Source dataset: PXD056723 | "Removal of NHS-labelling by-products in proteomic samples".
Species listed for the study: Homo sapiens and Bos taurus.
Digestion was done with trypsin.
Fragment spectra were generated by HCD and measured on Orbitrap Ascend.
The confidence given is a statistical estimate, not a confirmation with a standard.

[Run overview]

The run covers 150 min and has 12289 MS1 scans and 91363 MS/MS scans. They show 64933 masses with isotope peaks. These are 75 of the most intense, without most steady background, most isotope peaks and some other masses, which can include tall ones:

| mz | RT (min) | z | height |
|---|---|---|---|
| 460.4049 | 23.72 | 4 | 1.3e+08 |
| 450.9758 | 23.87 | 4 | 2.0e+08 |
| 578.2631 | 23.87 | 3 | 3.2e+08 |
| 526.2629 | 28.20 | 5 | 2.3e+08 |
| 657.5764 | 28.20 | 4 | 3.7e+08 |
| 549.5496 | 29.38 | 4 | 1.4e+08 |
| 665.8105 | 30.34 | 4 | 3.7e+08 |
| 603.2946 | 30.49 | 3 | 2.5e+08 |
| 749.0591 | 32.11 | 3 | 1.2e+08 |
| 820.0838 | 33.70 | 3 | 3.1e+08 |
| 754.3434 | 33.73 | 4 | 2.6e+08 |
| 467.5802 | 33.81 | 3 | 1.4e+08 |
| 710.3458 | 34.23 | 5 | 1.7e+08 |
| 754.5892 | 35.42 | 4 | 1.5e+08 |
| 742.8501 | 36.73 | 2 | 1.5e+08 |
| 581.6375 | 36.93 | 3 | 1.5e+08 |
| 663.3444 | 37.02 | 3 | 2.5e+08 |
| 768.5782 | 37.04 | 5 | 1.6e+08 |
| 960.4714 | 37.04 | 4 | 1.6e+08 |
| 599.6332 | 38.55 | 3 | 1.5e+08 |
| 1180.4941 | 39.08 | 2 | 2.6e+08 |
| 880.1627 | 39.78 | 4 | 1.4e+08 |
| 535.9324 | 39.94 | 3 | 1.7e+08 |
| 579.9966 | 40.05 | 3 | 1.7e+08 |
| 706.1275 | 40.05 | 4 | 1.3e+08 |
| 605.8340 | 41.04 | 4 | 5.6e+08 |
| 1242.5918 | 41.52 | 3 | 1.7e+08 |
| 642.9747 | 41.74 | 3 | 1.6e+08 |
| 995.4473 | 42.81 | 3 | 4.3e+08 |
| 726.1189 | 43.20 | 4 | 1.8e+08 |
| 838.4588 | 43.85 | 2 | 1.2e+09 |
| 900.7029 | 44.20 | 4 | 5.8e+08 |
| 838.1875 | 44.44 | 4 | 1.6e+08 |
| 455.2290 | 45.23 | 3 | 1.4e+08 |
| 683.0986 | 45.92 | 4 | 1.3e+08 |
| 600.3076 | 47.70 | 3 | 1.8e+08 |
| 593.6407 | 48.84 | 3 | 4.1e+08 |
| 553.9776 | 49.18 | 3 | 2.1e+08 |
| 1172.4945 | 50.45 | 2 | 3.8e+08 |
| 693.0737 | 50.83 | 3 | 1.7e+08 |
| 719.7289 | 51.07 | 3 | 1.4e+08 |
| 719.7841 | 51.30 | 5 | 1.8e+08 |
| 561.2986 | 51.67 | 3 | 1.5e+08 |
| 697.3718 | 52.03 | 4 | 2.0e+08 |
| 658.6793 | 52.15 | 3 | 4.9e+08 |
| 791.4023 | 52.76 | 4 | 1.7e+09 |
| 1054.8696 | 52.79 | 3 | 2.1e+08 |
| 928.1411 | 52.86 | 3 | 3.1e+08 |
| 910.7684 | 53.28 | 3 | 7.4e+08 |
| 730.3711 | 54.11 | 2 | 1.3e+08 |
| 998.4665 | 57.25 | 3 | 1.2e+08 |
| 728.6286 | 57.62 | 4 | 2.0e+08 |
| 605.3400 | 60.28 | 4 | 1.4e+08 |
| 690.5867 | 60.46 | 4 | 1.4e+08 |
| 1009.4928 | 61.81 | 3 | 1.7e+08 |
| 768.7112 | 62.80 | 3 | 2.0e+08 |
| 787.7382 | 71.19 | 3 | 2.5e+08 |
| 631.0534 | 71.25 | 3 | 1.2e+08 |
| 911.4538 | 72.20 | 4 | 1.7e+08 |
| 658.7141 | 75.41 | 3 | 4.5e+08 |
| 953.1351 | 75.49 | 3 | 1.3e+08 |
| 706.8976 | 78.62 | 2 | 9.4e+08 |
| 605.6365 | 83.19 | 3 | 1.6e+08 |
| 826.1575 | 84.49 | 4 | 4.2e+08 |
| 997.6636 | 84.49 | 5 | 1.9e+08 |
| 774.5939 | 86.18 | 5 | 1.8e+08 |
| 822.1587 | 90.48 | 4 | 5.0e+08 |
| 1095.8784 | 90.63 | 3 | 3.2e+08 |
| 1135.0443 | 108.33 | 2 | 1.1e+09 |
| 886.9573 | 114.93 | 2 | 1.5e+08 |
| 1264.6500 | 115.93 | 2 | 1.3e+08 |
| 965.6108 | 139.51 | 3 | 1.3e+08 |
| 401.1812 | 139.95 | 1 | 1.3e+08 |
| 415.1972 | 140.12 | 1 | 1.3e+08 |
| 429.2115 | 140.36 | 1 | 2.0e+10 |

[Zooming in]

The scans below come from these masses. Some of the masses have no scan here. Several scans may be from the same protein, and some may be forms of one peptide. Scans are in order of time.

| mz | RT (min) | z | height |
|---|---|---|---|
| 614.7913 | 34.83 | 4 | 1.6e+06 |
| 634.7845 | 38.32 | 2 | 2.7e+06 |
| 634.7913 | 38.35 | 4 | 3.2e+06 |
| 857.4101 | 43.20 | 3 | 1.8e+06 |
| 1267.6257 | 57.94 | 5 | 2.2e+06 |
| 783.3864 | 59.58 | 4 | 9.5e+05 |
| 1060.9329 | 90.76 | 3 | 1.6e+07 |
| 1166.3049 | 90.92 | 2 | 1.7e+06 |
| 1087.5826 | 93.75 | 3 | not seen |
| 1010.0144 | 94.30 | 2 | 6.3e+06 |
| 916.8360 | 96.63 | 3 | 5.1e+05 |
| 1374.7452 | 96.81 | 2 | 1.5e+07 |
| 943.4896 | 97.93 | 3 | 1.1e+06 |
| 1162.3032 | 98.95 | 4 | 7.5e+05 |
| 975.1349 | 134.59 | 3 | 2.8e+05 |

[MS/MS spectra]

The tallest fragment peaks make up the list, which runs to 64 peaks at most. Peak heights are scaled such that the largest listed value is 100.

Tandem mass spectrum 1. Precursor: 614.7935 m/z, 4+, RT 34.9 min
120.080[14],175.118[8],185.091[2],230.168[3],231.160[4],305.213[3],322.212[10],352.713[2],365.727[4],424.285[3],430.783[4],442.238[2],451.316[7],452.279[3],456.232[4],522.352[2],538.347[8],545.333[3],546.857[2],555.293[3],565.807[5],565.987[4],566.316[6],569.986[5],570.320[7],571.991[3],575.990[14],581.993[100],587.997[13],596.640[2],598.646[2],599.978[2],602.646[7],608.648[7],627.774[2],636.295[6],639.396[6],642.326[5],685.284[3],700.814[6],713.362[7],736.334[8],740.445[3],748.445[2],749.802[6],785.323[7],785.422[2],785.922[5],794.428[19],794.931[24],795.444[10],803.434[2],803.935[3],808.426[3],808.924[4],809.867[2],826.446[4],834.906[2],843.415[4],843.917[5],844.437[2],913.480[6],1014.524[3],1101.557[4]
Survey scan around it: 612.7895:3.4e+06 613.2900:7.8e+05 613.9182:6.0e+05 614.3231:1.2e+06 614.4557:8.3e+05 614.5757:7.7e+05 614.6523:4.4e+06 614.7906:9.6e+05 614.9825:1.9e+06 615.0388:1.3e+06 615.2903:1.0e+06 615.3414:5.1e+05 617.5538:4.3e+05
Peptide: (+304.21)-RTHS(+79.97)DASDDEAFTTSK(+304.21)
Probability correct: 0.70
Other candidates: (+304.21)-RTHSDAS(+79.97)DDEAFTTSK(+304.21), probability 0.15; (+304.21)-RT(+79.97)HSDASDDEAFTTSK(+304.21), probability 0.10
Annotated peaks (best match): immonium F at 120.080 | b1(2+) at 231.160 | tag ion at 305.213 | b5-H3PO4(2+) at 442.238 | y1 at 451.316 | y2 at 538.347 | b2-NH3 at 545.333 | b8(2+) at 627.774 | b9-H3PO4(2+) at 636.295 | y3 at 639.396 | b9(2+) at 685.284 | b10-H3PO4(2+) at 700.814 | b11-H3PO4(2+) at 736.334 | y4 at 740.445 | b10(2+) at 749.802 | b11(2+) at 785.323 | b12-H3PO4(2+) at 809.867

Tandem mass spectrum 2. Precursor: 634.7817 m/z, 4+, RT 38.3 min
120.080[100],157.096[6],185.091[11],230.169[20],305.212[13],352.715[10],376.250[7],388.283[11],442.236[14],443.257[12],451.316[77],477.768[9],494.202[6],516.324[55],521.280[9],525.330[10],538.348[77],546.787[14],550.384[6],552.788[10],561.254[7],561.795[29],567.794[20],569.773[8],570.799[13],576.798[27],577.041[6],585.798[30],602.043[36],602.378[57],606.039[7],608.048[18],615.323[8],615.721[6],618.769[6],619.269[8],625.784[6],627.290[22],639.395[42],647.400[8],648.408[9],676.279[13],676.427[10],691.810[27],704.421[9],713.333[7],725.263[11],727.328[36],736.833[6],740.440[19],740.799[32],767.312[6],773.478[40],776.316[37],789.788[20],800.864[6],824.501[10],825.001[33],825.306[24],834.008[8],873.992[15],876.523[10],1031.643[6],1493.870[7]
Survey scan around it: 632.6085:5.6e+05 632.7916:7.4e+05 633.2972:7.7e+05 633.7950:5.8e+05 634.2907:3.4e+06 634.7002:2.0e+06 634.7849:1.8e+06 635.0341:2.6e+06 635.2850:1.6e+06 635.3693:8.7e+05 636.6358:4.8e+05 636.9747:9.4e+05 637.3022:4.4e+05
Peptide: (+304.21)-RTHS(+79.97)DAS(+79.97)DDEAFTTSK(+304.21)
Probability correct: 0.90
Other candidates: (+304.21)-RT(+79.97)HSDAS(+79.97)DDEAFTTSK(+304.21), probability 0.05
Annotated peaks (best match): immonium F at 120.080 | tag ion at 305.212 | b5-H3PO4(2+) at 442.236 | y1 at 451.316 | y2 at 538.348 | b7-H3PO4(2+) at 561.254 | b8-H3PO4(2+) at 618.769 | b8-H3PO4(2+) M+1 at 619.269 | y3 at 639.395 | b9-H3PO4(2+) at 676.279 | b9(2+) at 725.263 | y4 at 740.440 | b10-H3PO4(2+) at 740.799 | b11-H3PO4(2+) at 776.316 | b10(2+) at 789.788 | b11(2+) at 825.306

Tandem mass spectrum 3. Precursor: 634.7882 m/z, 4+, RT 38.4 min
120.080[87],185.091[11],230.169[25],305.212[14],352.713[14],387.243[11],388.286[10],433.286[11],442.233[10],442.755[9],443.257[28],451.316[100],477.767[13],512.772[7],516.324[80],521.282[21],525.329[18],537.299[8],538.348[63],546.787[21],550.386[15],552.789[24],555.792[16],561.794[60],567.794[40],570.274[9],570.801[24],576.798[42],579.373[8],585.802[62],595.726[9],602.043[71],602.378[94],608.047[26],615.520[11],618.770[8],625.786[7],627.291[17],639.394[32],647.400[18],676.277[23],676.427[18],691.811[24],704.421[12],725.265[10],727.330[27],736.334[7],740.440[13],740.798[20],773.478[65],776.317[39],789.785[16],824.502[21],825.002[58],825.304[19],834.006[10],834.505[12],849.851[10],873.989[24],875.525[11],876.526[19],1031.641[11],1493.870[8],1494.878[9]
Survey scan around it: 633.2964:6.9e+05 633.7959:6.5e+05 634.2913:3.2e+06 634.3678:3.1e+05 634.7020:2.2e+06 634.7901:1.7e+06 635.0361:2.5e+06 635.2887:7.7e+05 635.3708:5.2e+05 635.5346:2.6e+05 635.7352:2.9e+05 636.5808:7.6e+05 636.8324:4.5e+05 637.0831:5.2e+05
Same precursor as scan 2 and at about the same time. The peaks in common include scan 2's b9(2+), b10(2+), b11(2+), y1, y2, y3 and y4.
Peptide: (+304.21)-RTHS(+79.97)DAS(+79.97)DDEAFTTSK(+304.21)
Probability correct: 0.80
Other candidates: (+304.21)-RT(+79.97)HSDAS(+79.97)DDEAFTTSK(+304.21), probability 0.10
Annotated peaks (best match): immonium F at 120.080 | tag ion at 305.212 | b5-H3PO4(2+) at 442.233 | y1 at 451.316 | y2 at 538.348 | b8-H3PO4(2+) at 618.770 | y3 at 639.394 | b9-H3PO4(2+) at 676.277 | b9(2+) at 725.265 | y4 at 740.440 | b10-H3PO4(2+) at 740.798 | b11-H3PO4(2+) at 776.317 | b10(2+) at 789.785 | b11(2+) at 825.304 | b12-H3PO4(2+) at 849.851

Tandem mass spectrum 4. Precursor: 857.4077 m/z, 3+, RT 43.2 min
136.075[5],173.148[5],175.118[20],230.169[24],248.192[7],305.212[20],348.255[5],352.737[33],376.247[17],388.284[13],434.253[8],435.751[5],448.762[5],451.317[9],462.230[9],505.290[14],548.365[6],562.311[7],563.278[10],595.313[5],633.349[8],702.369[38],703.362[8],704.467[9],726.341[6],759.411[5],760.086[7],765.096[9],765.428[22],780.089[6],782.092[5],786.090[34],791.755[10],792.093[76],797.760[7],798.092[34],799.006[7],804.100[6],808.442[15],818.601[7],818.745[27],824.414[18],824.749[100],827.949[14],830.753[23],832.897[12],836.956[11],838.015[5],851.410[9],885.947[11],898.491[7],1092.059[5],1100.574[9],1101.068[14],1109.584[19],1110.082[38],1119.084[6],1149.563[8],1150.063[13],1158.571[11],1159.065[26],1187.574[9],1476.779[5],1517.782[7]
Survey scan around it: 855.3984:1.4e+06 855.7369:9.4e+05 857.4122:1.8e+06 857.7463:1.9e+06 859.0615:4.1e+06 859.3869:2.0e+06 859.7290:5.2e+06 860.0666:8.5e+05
Peptide: (+304.21)-AEQS(+79.97)PVSSDVEVSS(+79.97)PK(+304.21)R
Probability correct: 0.65
Other candidates: (+304.21)-AEQS(+79.97)PVSSDVEVS(+79.97)SPK(+304.21)R, probability 0.20; (+304.21)-AEQS(+79.97)PVSS(+79.97)DVEVSSPK(+304.21)R, probability 0.10; (+304.21)-AEQS(+79.97)PVS(+79.97)SDVEVSSPK(+304.21)R, probability 0.05
Annotated peaks (best match): y1 at 175.118 | tag ion at 305.212 | a1 at 348.255 | y3(2+) at 352.737 | b1 at 376.247 | b2 at 505.290 | b3 at 633.349 | b4-H3PO4 at 702.369 | y3 at 704.467 | p-H3PO4(3+) at 824.749 | y13-H3PO4(2+) at 836.956 | p-H2O(3+) at 851.410 | y13(2+) at 885.947 | b6-H3PO4 at 898.491 | b16-H3PO4(2+) at 1149.563 | b16-H3PO4(2+) M+1 at 1150.063 | b9-H3PO4 at 1187.574 | y11-H3PO4 at 1476.779

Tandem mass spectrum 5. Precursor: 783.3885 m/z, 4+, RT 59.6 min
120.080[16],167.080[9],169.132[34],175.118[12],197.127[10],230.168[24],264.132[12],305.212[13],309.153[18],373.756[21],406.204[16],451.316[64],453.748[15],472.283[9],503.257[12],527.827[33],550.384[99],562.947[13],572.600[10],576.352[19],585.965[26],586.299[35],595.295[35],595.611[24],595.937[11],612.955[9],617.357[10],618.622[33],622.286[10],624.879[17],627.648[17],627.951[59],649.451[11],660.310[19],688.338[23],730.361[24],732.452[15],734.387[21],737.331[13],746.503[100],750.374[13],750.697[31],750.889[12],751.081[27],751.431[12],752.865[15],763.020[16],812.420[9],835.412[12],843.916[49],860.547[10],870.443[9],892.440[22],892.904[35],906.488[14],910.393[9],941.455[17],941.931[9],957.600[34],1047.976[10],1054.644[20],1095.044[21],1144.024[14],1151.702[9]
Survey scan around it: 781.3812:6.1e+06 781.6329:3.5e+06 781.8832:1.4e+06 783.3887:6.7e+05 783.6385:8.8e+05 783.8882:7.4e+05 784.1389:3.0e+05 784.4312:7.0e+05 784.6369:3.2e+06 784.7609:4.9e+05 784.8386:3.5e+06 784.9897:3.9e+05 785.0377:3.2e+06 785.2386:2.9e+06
Peptide: (+304.21)-AGTRTDS(+79.97)REDEIS(+79.97)PPPPNPVVK(+304.21)
Probability correct: 0.98
Annotated peaks: internal-PV-CO at 169.132 | internal-PV at 197.127 | tag ion at 305.212 | internal-PPN at 309.153 | y4(2+) at 373.756 | internal-PPPN at 406.204 | y1 at 451.316 | b6(2+) at 453.748 | internal-PPPPN at 503.257 | y7(2+) at 527.827 | y2 at 550.384 | b12(3+) at 572.600 | y8(2+) at 576.352 | y9(2+) at 624.879 | y3 at 649.451 | b10-H3PO4(2+) at 688.338 | b10(2+) at 737.331 | y4 at 746.503 | b11-H3PO4(2+) at 752.865 | y5 at 860.547 | b13-H3PO4(2+) at 892.904 | b6 at 906.488 | y6 at 957.600 | y7 at 1054.644 | b18-H3PO4(2+) at 1144.024 | y8 at 1151.702

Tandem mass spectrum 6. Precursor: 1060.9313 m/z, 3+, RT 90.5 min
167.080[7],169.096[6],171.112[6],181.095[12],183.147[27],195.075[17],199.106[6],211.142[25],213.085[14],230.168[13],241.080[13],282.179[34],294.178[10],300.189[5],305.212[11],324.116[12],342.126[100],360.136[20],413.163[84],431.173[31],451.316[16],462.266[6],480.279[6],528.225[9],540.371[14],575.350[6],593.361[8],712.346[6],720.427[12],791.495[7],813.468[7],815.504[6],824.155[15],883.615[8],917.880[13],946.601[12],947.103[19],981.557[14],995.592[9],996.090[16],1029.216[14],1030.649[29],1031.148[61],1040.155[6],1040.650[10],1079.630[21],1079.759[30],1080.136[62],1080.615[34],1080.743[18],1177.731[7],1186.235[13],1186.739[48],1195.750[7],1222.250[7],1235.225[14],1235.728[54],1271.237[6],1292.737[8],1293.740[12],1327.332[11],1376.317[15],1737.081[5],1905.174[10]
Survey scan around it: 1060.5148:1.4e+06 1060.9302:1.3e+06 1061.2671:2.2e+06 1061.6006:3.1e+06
Peptide: (+42.01)-SETAPLAPTIPAPAEK(+304.21)T(+79.97)PVK(+304.21)K(+304.21)
Probability correct: 0.90
Annotated peaks: b2-H2O at 241.080 | internal-APL at 282.179 | tag ion at 305.212 | b3-H2O at 342.126 | b3 at 360.136 | b4-H2O at 413.163 | b4 at 431.173 | y1 at 451.316 | internal-PLAPT at 480.279 | b5 at 528.225 | y4(2+) at 540.371 | internal-PLAPTI at 593.361 | b7 at 712.346 | y2 at 883.615 | y9-H3PO4(2+) at 946.601 | y9-H3PO4(2+) M+1 at 947.103 | y9(2+) at 995.592 | y9(2+) M+1 at 996.090 | y11-H3PO4(2+) at 1030.649 | y11-H3PO4(2+) M+1 at 1031.148 | y11(2+) at 1079.630 | y14-H3PO4(2+) at 1186.235 | y14(2+) at 1235.225

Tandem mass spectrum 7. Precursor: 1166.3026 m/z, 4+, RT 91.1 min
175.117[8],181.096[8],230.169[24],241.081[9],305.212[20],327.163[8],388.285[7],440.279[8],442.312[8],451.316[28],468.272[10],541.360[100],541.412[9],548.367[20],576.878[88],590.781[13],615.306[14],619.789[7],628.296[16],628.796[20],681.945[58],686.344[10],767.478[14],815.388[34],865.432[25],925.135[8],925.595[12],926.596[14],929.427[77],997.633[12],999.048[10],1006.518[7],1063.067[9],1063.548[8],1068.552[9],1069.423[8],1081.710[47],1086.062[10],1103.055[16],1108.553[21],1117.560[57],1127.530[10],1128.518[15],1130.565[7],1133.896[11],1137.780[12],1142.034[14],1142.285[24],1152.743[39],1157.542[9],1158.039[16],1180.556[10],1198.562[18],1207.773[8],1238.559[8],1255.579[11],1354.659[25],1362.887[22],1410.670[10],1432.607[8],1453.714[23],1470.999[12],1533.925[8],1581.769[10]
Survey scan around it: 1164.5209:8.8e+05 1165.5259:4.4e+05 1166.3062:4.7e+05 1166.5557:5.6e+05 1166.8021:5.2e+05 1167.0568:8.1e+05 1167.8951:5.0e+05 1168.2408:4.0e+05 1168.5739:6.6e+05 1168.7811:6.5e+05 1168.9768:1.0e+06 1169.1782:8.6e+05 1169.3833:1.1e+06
Peptide: (+304.21)-YM(+15.99)AENPTAGVVQEEEEDNLEYDS(+79.97)DGNPIAPTK(+304.21)K(+304.21)
Probability correct: 0.90
Other candidates: (+304.21)-YM(+15.99)AENPTAGVVQEEEEDNLEY(+79.97)DSDGNPIAPTK(+304.21)K(+304.21), probability 0.05
Annotated peaks (best match): tag ion at 305.212 | internal-PTAG at 327.163 | a1 at 440.279 | y2(2+) at 442.312 | y1 at 451.316 | b1 at 468.272 | y4(2+) at 541.360 | y5(2+) at 576.878 | b2 at 615.306 | y7(2+) at 681.945 | b3 at 686.344 | y9(2+) at 767.478 | b4 at 815.388 | b5-CH4SO at 865.432 | b5 at 929.427 | y14-H3PO4(2+) at 1063.067 | y4 at 1081.710 | y14-H2O(2+) at 1103.055 | b7 at 1127.530 | y5 at 1152.743 | b8-H2O at 1180.556 | b8 at 1198.562 | b9-NH3 at 1238.559 | b9 at 1255.579 | b10 at 1354.659 | y7 at 1362.887 | b11 at 1453.714 | y9 at 1533.925 | b12 at 1581.769

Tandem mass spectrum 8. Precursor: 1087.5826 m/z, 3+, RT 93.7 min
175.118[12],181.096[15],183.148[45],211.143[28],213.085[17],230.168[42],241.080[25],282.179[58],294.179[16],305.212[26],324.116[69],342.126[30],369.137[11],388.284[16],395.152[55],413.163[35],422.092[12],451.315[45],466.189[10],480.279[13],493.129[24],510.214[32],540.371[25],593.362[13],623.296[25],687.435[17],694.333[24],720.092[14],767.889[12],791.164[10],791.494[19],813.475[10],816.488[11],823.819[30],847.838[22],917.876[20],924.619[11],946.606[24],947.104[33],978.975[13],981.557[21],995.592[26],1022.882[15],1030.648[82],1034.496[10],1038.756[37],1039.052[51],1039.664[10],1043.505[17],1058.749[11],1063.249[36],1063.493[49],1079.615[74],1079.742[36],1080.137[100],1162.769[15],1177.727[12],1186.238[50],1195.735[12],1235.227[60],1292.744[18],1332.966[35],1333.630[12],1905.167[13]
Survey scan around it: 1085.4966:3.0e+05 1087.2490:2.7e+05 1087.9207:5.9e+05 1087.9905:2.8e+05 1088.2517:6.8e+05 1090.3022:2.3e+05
Against scan 6, this peptide measures about 79.95 Da heavier. Shared peaks include scan 6's y1, y4(2+), y9(2+) and y14(2+).
Peptide: (+42.01)-S(+79.97)ETAPLAPTIPAPAEK(+304.21)T(+79.97)PVK(+304.21)K(+304.21)
Probability correct: 0.95
Annotated peaks: b2-H3PO4 at 241.080 | internal-APL at 282.179 | tag ion at 305.212 | b3-H3PO4 at 342.126 | b4-H3PO4 at 413.163 | b3-H2O at 422.092 | y1 at 451.315 | internal-PLAPT at 480.279 | b4-H2O at 493.129 | b5-H3PO4 at 510.214 | y4(2+) at 540.371 | internal-PLAPTI at 593.362 | b6-H3PO4 at 623.296 | b7-H3PO4 at 694.333 | y9-H3PO4(2+) at 946.606 | y9-H3PO4(2+) M+1 at 947.104 | y9(2+) at 995.592 | y11-H3PO4(2+) at 1030.648 | y4 at 1079.742 | y5-H3PO4 at 1162.769 | y14-H3PO4(2+) at 1186.238 | y14(2+) at 1235.227

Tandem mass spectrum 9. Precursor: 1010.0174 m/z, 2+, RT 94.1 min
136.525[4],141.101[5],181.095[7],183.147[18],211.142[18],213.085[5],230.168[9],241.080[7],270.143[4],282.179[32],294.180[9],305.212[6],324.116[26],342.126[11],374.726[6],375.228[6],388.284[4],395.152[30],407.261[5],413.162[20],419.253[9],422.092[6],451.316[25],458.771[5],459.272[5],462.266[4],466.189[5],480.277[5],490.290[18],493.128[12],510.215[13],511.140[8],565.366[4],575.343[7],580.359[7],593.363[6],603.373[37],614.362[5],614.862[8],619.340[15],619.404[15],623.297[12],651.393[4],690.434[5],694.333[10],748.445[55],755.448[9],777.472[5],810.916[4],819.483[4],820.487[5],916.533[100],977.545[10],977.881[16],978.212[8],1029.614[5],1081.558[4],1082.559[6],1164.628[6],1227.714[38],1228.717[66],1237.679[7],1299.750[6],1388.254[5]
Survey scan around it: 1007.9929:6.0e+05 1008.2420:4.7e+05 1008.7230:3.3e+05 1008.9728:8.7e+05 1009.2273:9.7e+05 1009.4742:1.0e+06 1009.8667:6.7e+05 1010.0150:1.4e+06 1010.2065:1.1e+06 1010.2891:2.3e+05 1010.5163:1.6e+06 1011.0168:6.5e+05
Peptide: (+42.01)-S(+79.97)ETAPLAPTIPAPAEK(+304.21)
Probability correct: 0.95
Annotated peaks: internal-PL-CO at 183.147 | internal-PL at 211.142 | b2-H3PO4 at 241.080 | internal-TAP at 270.143 | internal-APL at 282.179 | tag ion at 305.212 | b3-H3PO4 at 342.126 | b4-H3PO4 at 413.162 | b3-H2O at 422.092 | y1 at 451.316 | internal-PLAPT at 480.277 | b4-H2O at 493.128 | b5-H3PO4 at 510.215 | b4 at 511.140 | y2 at 580.359 | internal-PLAPTI at 593.363 | y9(2+) at 614.362 | y9(2+) M+1 at 614.862 | b6-H3PO4 at 623.297 | y3 at 651.393 | b7-H3PO4 at 694.333 | y4 at 748.445 | y5 at 819.483 | y6 at 916.533 | y7 at 1029.614 | y9 at 1227.714

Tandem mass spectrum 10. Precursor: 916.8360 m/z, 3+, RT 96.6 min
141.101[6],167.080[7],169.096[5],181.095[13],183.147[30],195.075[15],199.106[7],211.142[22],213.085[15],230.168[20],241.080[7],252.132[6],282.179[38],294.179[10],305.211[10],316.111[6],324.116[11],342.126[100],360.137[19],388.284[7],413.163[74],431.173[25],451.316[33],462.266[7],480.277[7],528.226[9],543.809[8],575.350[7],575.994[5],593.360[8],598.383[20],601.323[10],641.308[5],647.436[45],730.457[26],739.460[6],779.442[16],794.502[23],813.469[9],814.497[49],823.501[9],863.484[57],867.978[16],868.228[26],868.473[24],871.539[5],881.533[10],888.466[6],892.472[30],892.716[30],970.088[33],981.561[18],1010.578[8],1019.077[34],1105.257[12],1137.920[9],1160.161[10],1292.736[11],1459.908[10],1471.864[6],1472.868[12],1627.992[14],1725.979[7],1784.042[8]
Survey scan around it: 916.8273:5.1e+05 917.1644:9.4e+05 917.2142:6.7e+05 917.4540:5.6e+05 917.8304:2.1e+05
Compared with scan 6, the neutral mass is about 432.29 Da lighter. The peaks in common include that scan's b3, b4, b5 and y1. Moved by the same mass, divided by the ion's charge: scan 6's y9(2+) to 779.442 (y8(2+) here), y11(2+) to 863.484 (y10(2+) here), y14(2+) to 1019.077 (y13(2+) here).
Peptide: (+42.01)-SETAPLAPTIPAPAEK(+304.21)T(+79.97)PVK(+304.21)
Probability correct: 0.90
Annotated peaks: internal-AP-CO at 141.101 | internal-AP at 169.096 | internal-PT-H2O at 181.095 | internal-PL-CO at 183.147 | internal-PT at 199.106 | internal-PL at 211.142 | b2-H2O at 241.080 | internal-APL at 282.179 | tag ion at 305.211 | b3-H2O at 342.126 | b3 at 360.137 | b4-H2O at 413.163 | b4 at 431.173 | y1 at 451.316 | internal-PLAPT at 480.277 | b5 at 528.226 | internal-PLAPTI at 593.360 | b6 at 641.308 | y3 at 647.436 | y8-H3PO4(2+) at 730.457 | y8(2+) at 779.442 | y10-H3PO4(2+) at 814.497 | y10(2+) at 863.484 | y13-H3PO4(2+) at 970.088 | y13(2+) at 1019.077 | y8-H3PO4 at 1459.908 | y10-H3PO4 at 1627.992 | y10 at 1725.979

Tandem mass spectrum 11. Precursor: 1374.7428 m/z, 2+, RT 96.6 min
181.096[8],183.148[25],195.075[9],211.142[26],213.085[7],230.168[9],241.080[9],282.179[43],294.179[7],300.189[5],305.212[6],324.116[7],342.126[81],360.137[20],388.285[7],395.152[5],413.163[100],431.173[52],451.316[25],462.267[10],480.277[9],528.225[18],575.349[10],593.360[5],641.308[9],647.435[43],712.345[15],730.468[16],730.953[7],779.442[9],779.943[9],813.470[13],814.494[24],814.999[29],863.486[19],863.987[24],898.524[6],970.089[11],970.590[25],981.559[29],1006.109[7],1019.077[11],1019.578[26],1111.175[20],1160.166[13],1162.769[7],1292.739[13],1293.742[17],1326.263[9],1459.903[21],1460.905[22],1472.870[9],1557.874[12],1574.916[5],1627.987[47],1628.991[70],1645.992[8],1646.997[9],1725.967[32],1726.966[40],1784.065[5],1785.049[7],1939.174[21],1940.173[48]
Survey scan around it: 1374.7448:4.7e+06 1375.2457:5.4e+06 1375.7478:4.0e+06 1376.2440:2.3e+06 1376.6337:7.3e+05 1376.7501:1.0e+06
Same neutral mass as scan 10, at another charge and at about the same time. The peaks in common include scan 10's b4, b5, b6, y1, y3, y10, y10(2+) and y13(2+).
Peptide: (+42.01)-SETAPLAPTIPAPAEK(+304.21)T(+79.97)PVK(+304.21)
Probability correct: 0.99
Annotated peaks: internal-PL-CO at 183.148 | internal-PL at 211.142 | b2-H2O at 241.080 | internal-APL at 282.179 | tag ion at 305.212 | b3-H2O at 342.126 | b3 at 360.137 | b4-H2O at 413.163 | b4 at 431.173 | y1 at 451.316 | internal-PLAPT at 480.277 | b5 at 528.225 | internal-PLAPTI at 593.360 | b6 at 641.308 | y3 at 647.435 | b7 at 712.345 | y4-H3PO4 at 730.468 | y10-H3PO4(2+) at 814.494 | y10-H3PO4(2+) M+1 at 814.999 | y10(2+) at 863.486 | y10(2+) M+1 at 863.987 | internal-PAPAEK(+304.21) at 898.524 | y13-H3PO4(2+) at 970.089 | y13(2+) at 1019.077 | y13(2+) M+1 at 1019.578 | y5-H3PO4 at 1162.769 | y8-H3PO4 at 1459.903 | y8-H3PO4 M+1 at 1460.905 | y8 at 1557.874 | y10-H3PO4 at 1627.987 | y10-H3PO4 M+1 at 1628.991 | y10 at 1725.967 | y10 M+1 at 1726.966 | y13-H3PO4 at 1939.174

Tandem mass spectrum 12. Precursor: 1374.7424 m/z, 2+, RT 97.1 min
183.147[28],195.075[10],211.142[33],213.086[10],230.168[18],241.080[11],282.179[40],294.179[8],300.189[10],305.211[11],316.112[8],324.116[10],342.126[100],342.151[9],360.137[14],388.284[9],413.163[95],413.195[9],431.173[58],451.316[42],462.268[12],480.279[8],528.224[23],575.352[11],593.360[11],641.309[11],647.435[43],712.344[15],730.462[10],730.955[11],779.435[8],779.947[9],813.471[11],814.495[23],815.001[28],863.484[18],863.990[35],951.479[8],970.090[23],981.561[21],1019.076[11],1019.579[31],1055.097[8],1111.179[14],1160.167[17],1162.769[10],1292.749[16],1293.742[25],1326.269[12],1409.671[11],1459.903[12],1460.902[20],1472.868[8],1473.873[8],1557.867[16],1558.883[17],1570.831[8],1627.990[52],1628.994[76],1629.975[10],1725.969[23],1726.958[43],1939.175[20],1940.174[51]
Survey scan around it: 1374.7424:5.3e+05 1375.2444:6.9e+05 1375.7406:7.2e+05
The same precursor as scan 11 and at about the same time. The peaks in common include scan 11's b6, b7, y1, y3, y8, y10, y10(2+) and y13(2+).
Peptide: (+42.01)-SETAPLAPTIPAPAEK(+304.21)T(+79.97)PVK(+304.21)
Probability correct: 0.99
Annotated peaks: internal-PL-CO at 183.147 | internal-PL at 211.142 | b2-H2O at 241.080 | internal-APL at 282.179 | tag ion at 305.211 | b3-H2O at 342.126 | b3 at 360.137 | b4-H2O at 413.163 | b4 at 431.173 | y1 at 451.316 | internal-PLAPT at 480.279 | b5 at 528.224 | internal-PLAPTI at 593.360 | b6 at 641.309 | y3 at 647.435 | b7 at 712.344 | y10-H3PO4(2+) at 814.495 | y10-H3PO4(2+) M+1 at 815.001 | y10(2+) at 863.484 | y10(2+) M+1 at 863.990 | y13-H3PO4(2+) at 970.090 | y13(2+) at 1019.076 | y5-H3PO4 at 1162.769 | y8-H3PO4 at 1459.903 | y8-H3PO4 M+1 at 1460.902 | y8 at 1557.867 | y8 M+1 at 1558.883 | y10-H3PO4 at 1627.990 | y10-H3PO4 M+1 at 1628.994 | y10 at 1725.969 | y10 M+1 at 1726.958 | y13-H3PO4 at 1939.175

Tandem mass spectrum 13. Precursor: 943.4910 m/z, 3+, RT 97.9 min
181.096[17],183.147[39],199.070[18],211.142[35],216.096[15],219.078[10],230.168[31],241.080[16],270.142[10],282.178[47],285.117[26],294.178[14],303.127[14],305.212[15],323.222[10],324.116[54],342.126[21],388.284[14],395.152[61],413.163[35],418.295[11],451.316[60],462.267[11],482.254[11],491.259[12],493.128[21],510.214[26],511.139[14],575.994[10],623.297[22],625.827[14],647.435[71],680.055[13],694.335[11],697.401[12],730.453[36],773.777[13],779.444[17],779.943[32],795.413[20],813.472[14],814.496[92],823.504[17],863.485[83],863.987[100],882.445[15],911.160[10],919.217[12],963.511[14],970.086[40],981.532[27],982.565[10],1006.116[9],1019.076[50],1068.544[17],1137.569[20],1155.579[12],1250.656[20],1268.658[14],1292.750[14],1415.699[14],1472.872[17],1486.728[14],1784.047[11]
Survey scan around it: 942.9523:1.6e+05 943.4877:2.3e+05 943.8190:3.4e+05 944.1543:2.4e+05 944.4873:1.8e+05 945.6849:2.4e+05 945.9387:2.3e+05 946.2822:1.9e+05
Compared with scan 10, the neutral mass is about 79.96 Da heavier. Recurring here: scan 10's y1, y3, y8(2+), y10(2+) and y13(2+). Shifted by that mass: scan 10's b4 to 511.139.
Peptide: (+42.01)-S(+79.97)ETAPLAPTIPAPAEK(+304.21)T(+79.97)PVK(+304.21)
Probability correct: 0.75
Other candidates: (+42.01)-SET(+79.97)APLAPTIPAPAEK(+304.21)T(+79.97)PVK(+304.21), probability 0.25
Annotated peaks (best match): b2-H3PO4 at 241.080 | internal-TAP at 270.142 | internal-APL at 282.178 | tag ion at 305.212 | b3-H3PO4 at 342.126 | b4-H3PO4 at 413.163 | y1 at 451.316 | b4-H2O at 493.128 | b5-H3PO4 at 510.214 | b4 at 511.139 | b6-H3PO4 at 623.297 | y3 at 647.435 | b7-H3PO4 at 694.335 | y8-H3PO4(2+) at 730.453 | y8(2+) at 779.444 | y10-H3PO4(2+) at 814.496 | y10(2+) at 863.485 | y10(2+) M+1 at 863.987 | y13-H3PO4(2+) at 970.086 | y13(2+) at 1019.076

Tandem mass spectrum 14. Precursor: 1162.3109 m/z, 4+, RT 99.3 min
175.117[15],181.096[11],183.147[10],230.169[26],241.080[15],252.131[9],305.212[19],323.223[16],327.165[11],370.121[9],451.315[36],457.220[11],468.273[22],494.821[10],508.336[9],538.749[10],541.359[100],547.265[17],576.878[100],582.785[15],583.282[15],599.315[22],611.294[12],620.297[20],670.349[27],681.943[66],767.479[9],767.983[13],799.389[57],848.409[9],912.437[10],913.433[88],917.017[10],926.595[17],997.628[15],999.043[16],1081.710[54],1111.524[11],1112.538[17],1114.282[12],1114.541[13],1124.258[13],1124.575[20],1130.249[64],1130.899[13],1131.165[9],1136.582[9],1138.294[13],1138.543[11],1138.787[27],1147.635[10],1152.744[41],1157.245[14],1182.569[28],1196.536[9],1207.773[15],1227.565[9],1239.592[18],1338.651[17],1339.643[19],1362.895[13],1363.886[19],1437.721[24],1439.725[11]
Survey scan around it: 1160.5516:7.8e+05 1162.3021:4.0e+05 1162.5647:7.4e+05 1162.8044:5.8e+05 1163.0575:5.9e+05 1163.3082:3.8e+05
Compared with scan 7, the neutral mass is about 15.97 Da lighter. The peaks in common include that scan's y1, y4, y4(2+), y5, y5(2+), y7, y7(2+) and y9(2+). Shifted by that mass: scan 7's b8 to 1182.569, b9 to 1239.592, b11 to 1437.721.
Peptide: (+304.21)-YMAENPTAGVVQEEEEDNLEYDS(+79.97)DGNPIAPTK(+304.21)K(+304.21)
Probability correct: 0.95
Other candidates: (+304.21)-YMAENPTAGVVQEEEEDNLEY(+79.97)DSDGNPIAPTK(+304.21)K(+304.21), probability 0.05
Annotated peaks (best match): tag ion at 305.212 | internal-PTAG at 327.165 | y1 at 451.315 | b1 at 468.273 | y4(2+) at 541.359 | y5(2+) at 576.878 | b2 at 599.315 | b3 at 670.349 | y7(2+) at 681.943 | y9(2+) at 767.479 | y9(2+) M+1 at 767.983 | b4 at 799.389 | b5 at 913.433 | y12-H3PO4(2+) at 917.017 | y4 at 1081.710 | b7 at 1111.524 | y5 at 1152.744 | b8 at 1182.569 | b9 at 1239.592 | b10 at 1338.651 | y7 at 1362.895 | b11 at 1437.721

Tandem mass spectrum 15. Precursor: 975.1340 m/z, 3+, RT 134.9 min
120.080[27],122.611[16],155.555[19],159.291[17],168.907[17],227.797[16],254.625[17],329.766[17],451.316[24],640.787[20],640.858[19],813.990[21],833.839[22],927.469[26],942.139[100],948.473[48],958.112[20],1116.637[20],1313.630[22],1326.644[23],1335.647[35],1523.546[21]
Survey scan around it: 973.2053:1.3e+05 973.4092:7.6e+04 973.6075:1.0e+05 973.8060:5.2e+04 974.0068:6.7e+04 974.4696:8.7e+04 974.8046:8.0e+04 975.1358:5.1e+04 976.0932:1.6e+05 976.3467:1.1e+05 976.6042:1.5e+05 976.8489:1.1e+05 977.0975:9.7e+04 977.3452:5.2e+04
Peptide: no reliable match

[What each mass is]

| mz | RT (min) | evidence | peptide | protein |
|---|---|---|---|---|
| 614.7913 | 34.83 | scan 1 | (+304.21)-RTHS(+79.97)DASDDEAFTTSK(+304.21) (site uncertain) | ARHGAP5 |
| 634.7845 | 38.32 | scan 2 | (+304.21)-RTHS(+79.97)DAS(+79.97)DDEAFTTSK(+304.21) (site uncertain) | ARHGAP5 |
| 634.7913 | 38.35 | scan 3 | (+304.21)-RTHS(+79.97)DAS(+79.97)DDEAFTTSK(+304.21) (site uncertain) | ARHGAP5 |
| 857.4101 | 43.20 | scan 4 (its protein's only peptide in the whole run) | (+304.21)-AEQS(+79.97)PVSSDVEVSS(+79.97)PK(+304.21)R (site uncertain) | ZNF423 (rests on one peptide) |
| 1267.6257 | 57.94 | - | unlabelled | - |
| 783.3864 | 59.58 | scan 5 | (+304.21)-AGTRTDS(+79.97)REDEIS(+79.97)PPPPNPVVK(+304.21) | PRKAR1A |
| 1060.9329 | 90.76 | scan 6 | (+42.01)-SETAPLAPTIPAPAEK(+304.21)T(+79.97)PVK(+304.21)K(+304.21) | H1-3 |
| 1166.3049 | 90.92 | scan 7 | (+304.21)-YM(+15.99)AENPTAGVVQEEEEDNLEYDS(+79.97)DGNPIAPTK(+304.21)K(+304.21) (site uncertain) | DDX42 |
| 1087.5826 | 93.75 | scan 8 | (+42.01)-S(+79.97)ETAPLAPTIPAPAEK(+304.21)T(+79.97)PVK(+304.21)K(+304.21) | H1-3 |
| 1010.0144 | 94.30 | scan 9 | (+42.01)-S(+79.97)ETAPLAPTIPAPAEK(+304.21) | H1-3 |
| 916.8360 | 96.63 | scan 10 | (+42.01)-SETAPLAPTIPAPAEK(+304.21)T(+79.97)PVK(+304.21) | H1-3 |
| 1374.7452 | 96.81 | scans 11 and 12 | (+42.01)-SETAPLAPTIPAPAEK(+304.21)T(+79.97)PVK(+304.21) | H1-3 |
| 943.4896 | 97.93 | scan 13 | (+42.01)-S(+79.97)ETAPLAPTIPAPAEK(+304.21)T(+79.97)PVK(+304.21) (site uncertain) | H1-3 |
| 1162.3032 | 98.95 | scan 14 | (+304.21)-YMAENPTAGVVQEEEEDNLEYDS(+79.97)DGNPIAPTK(+304.21)K(+304.21) (site uncertain) | DDX42 |
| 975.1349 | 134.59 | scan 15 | unlabelled | - |

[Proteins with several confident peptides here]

- Scans 6, 8, 9, 10, 11, 12 and 13: 3 peptides of Histone H1.3 (H1-3, P16402). These scans cover residues 2-22 of its 221 residues.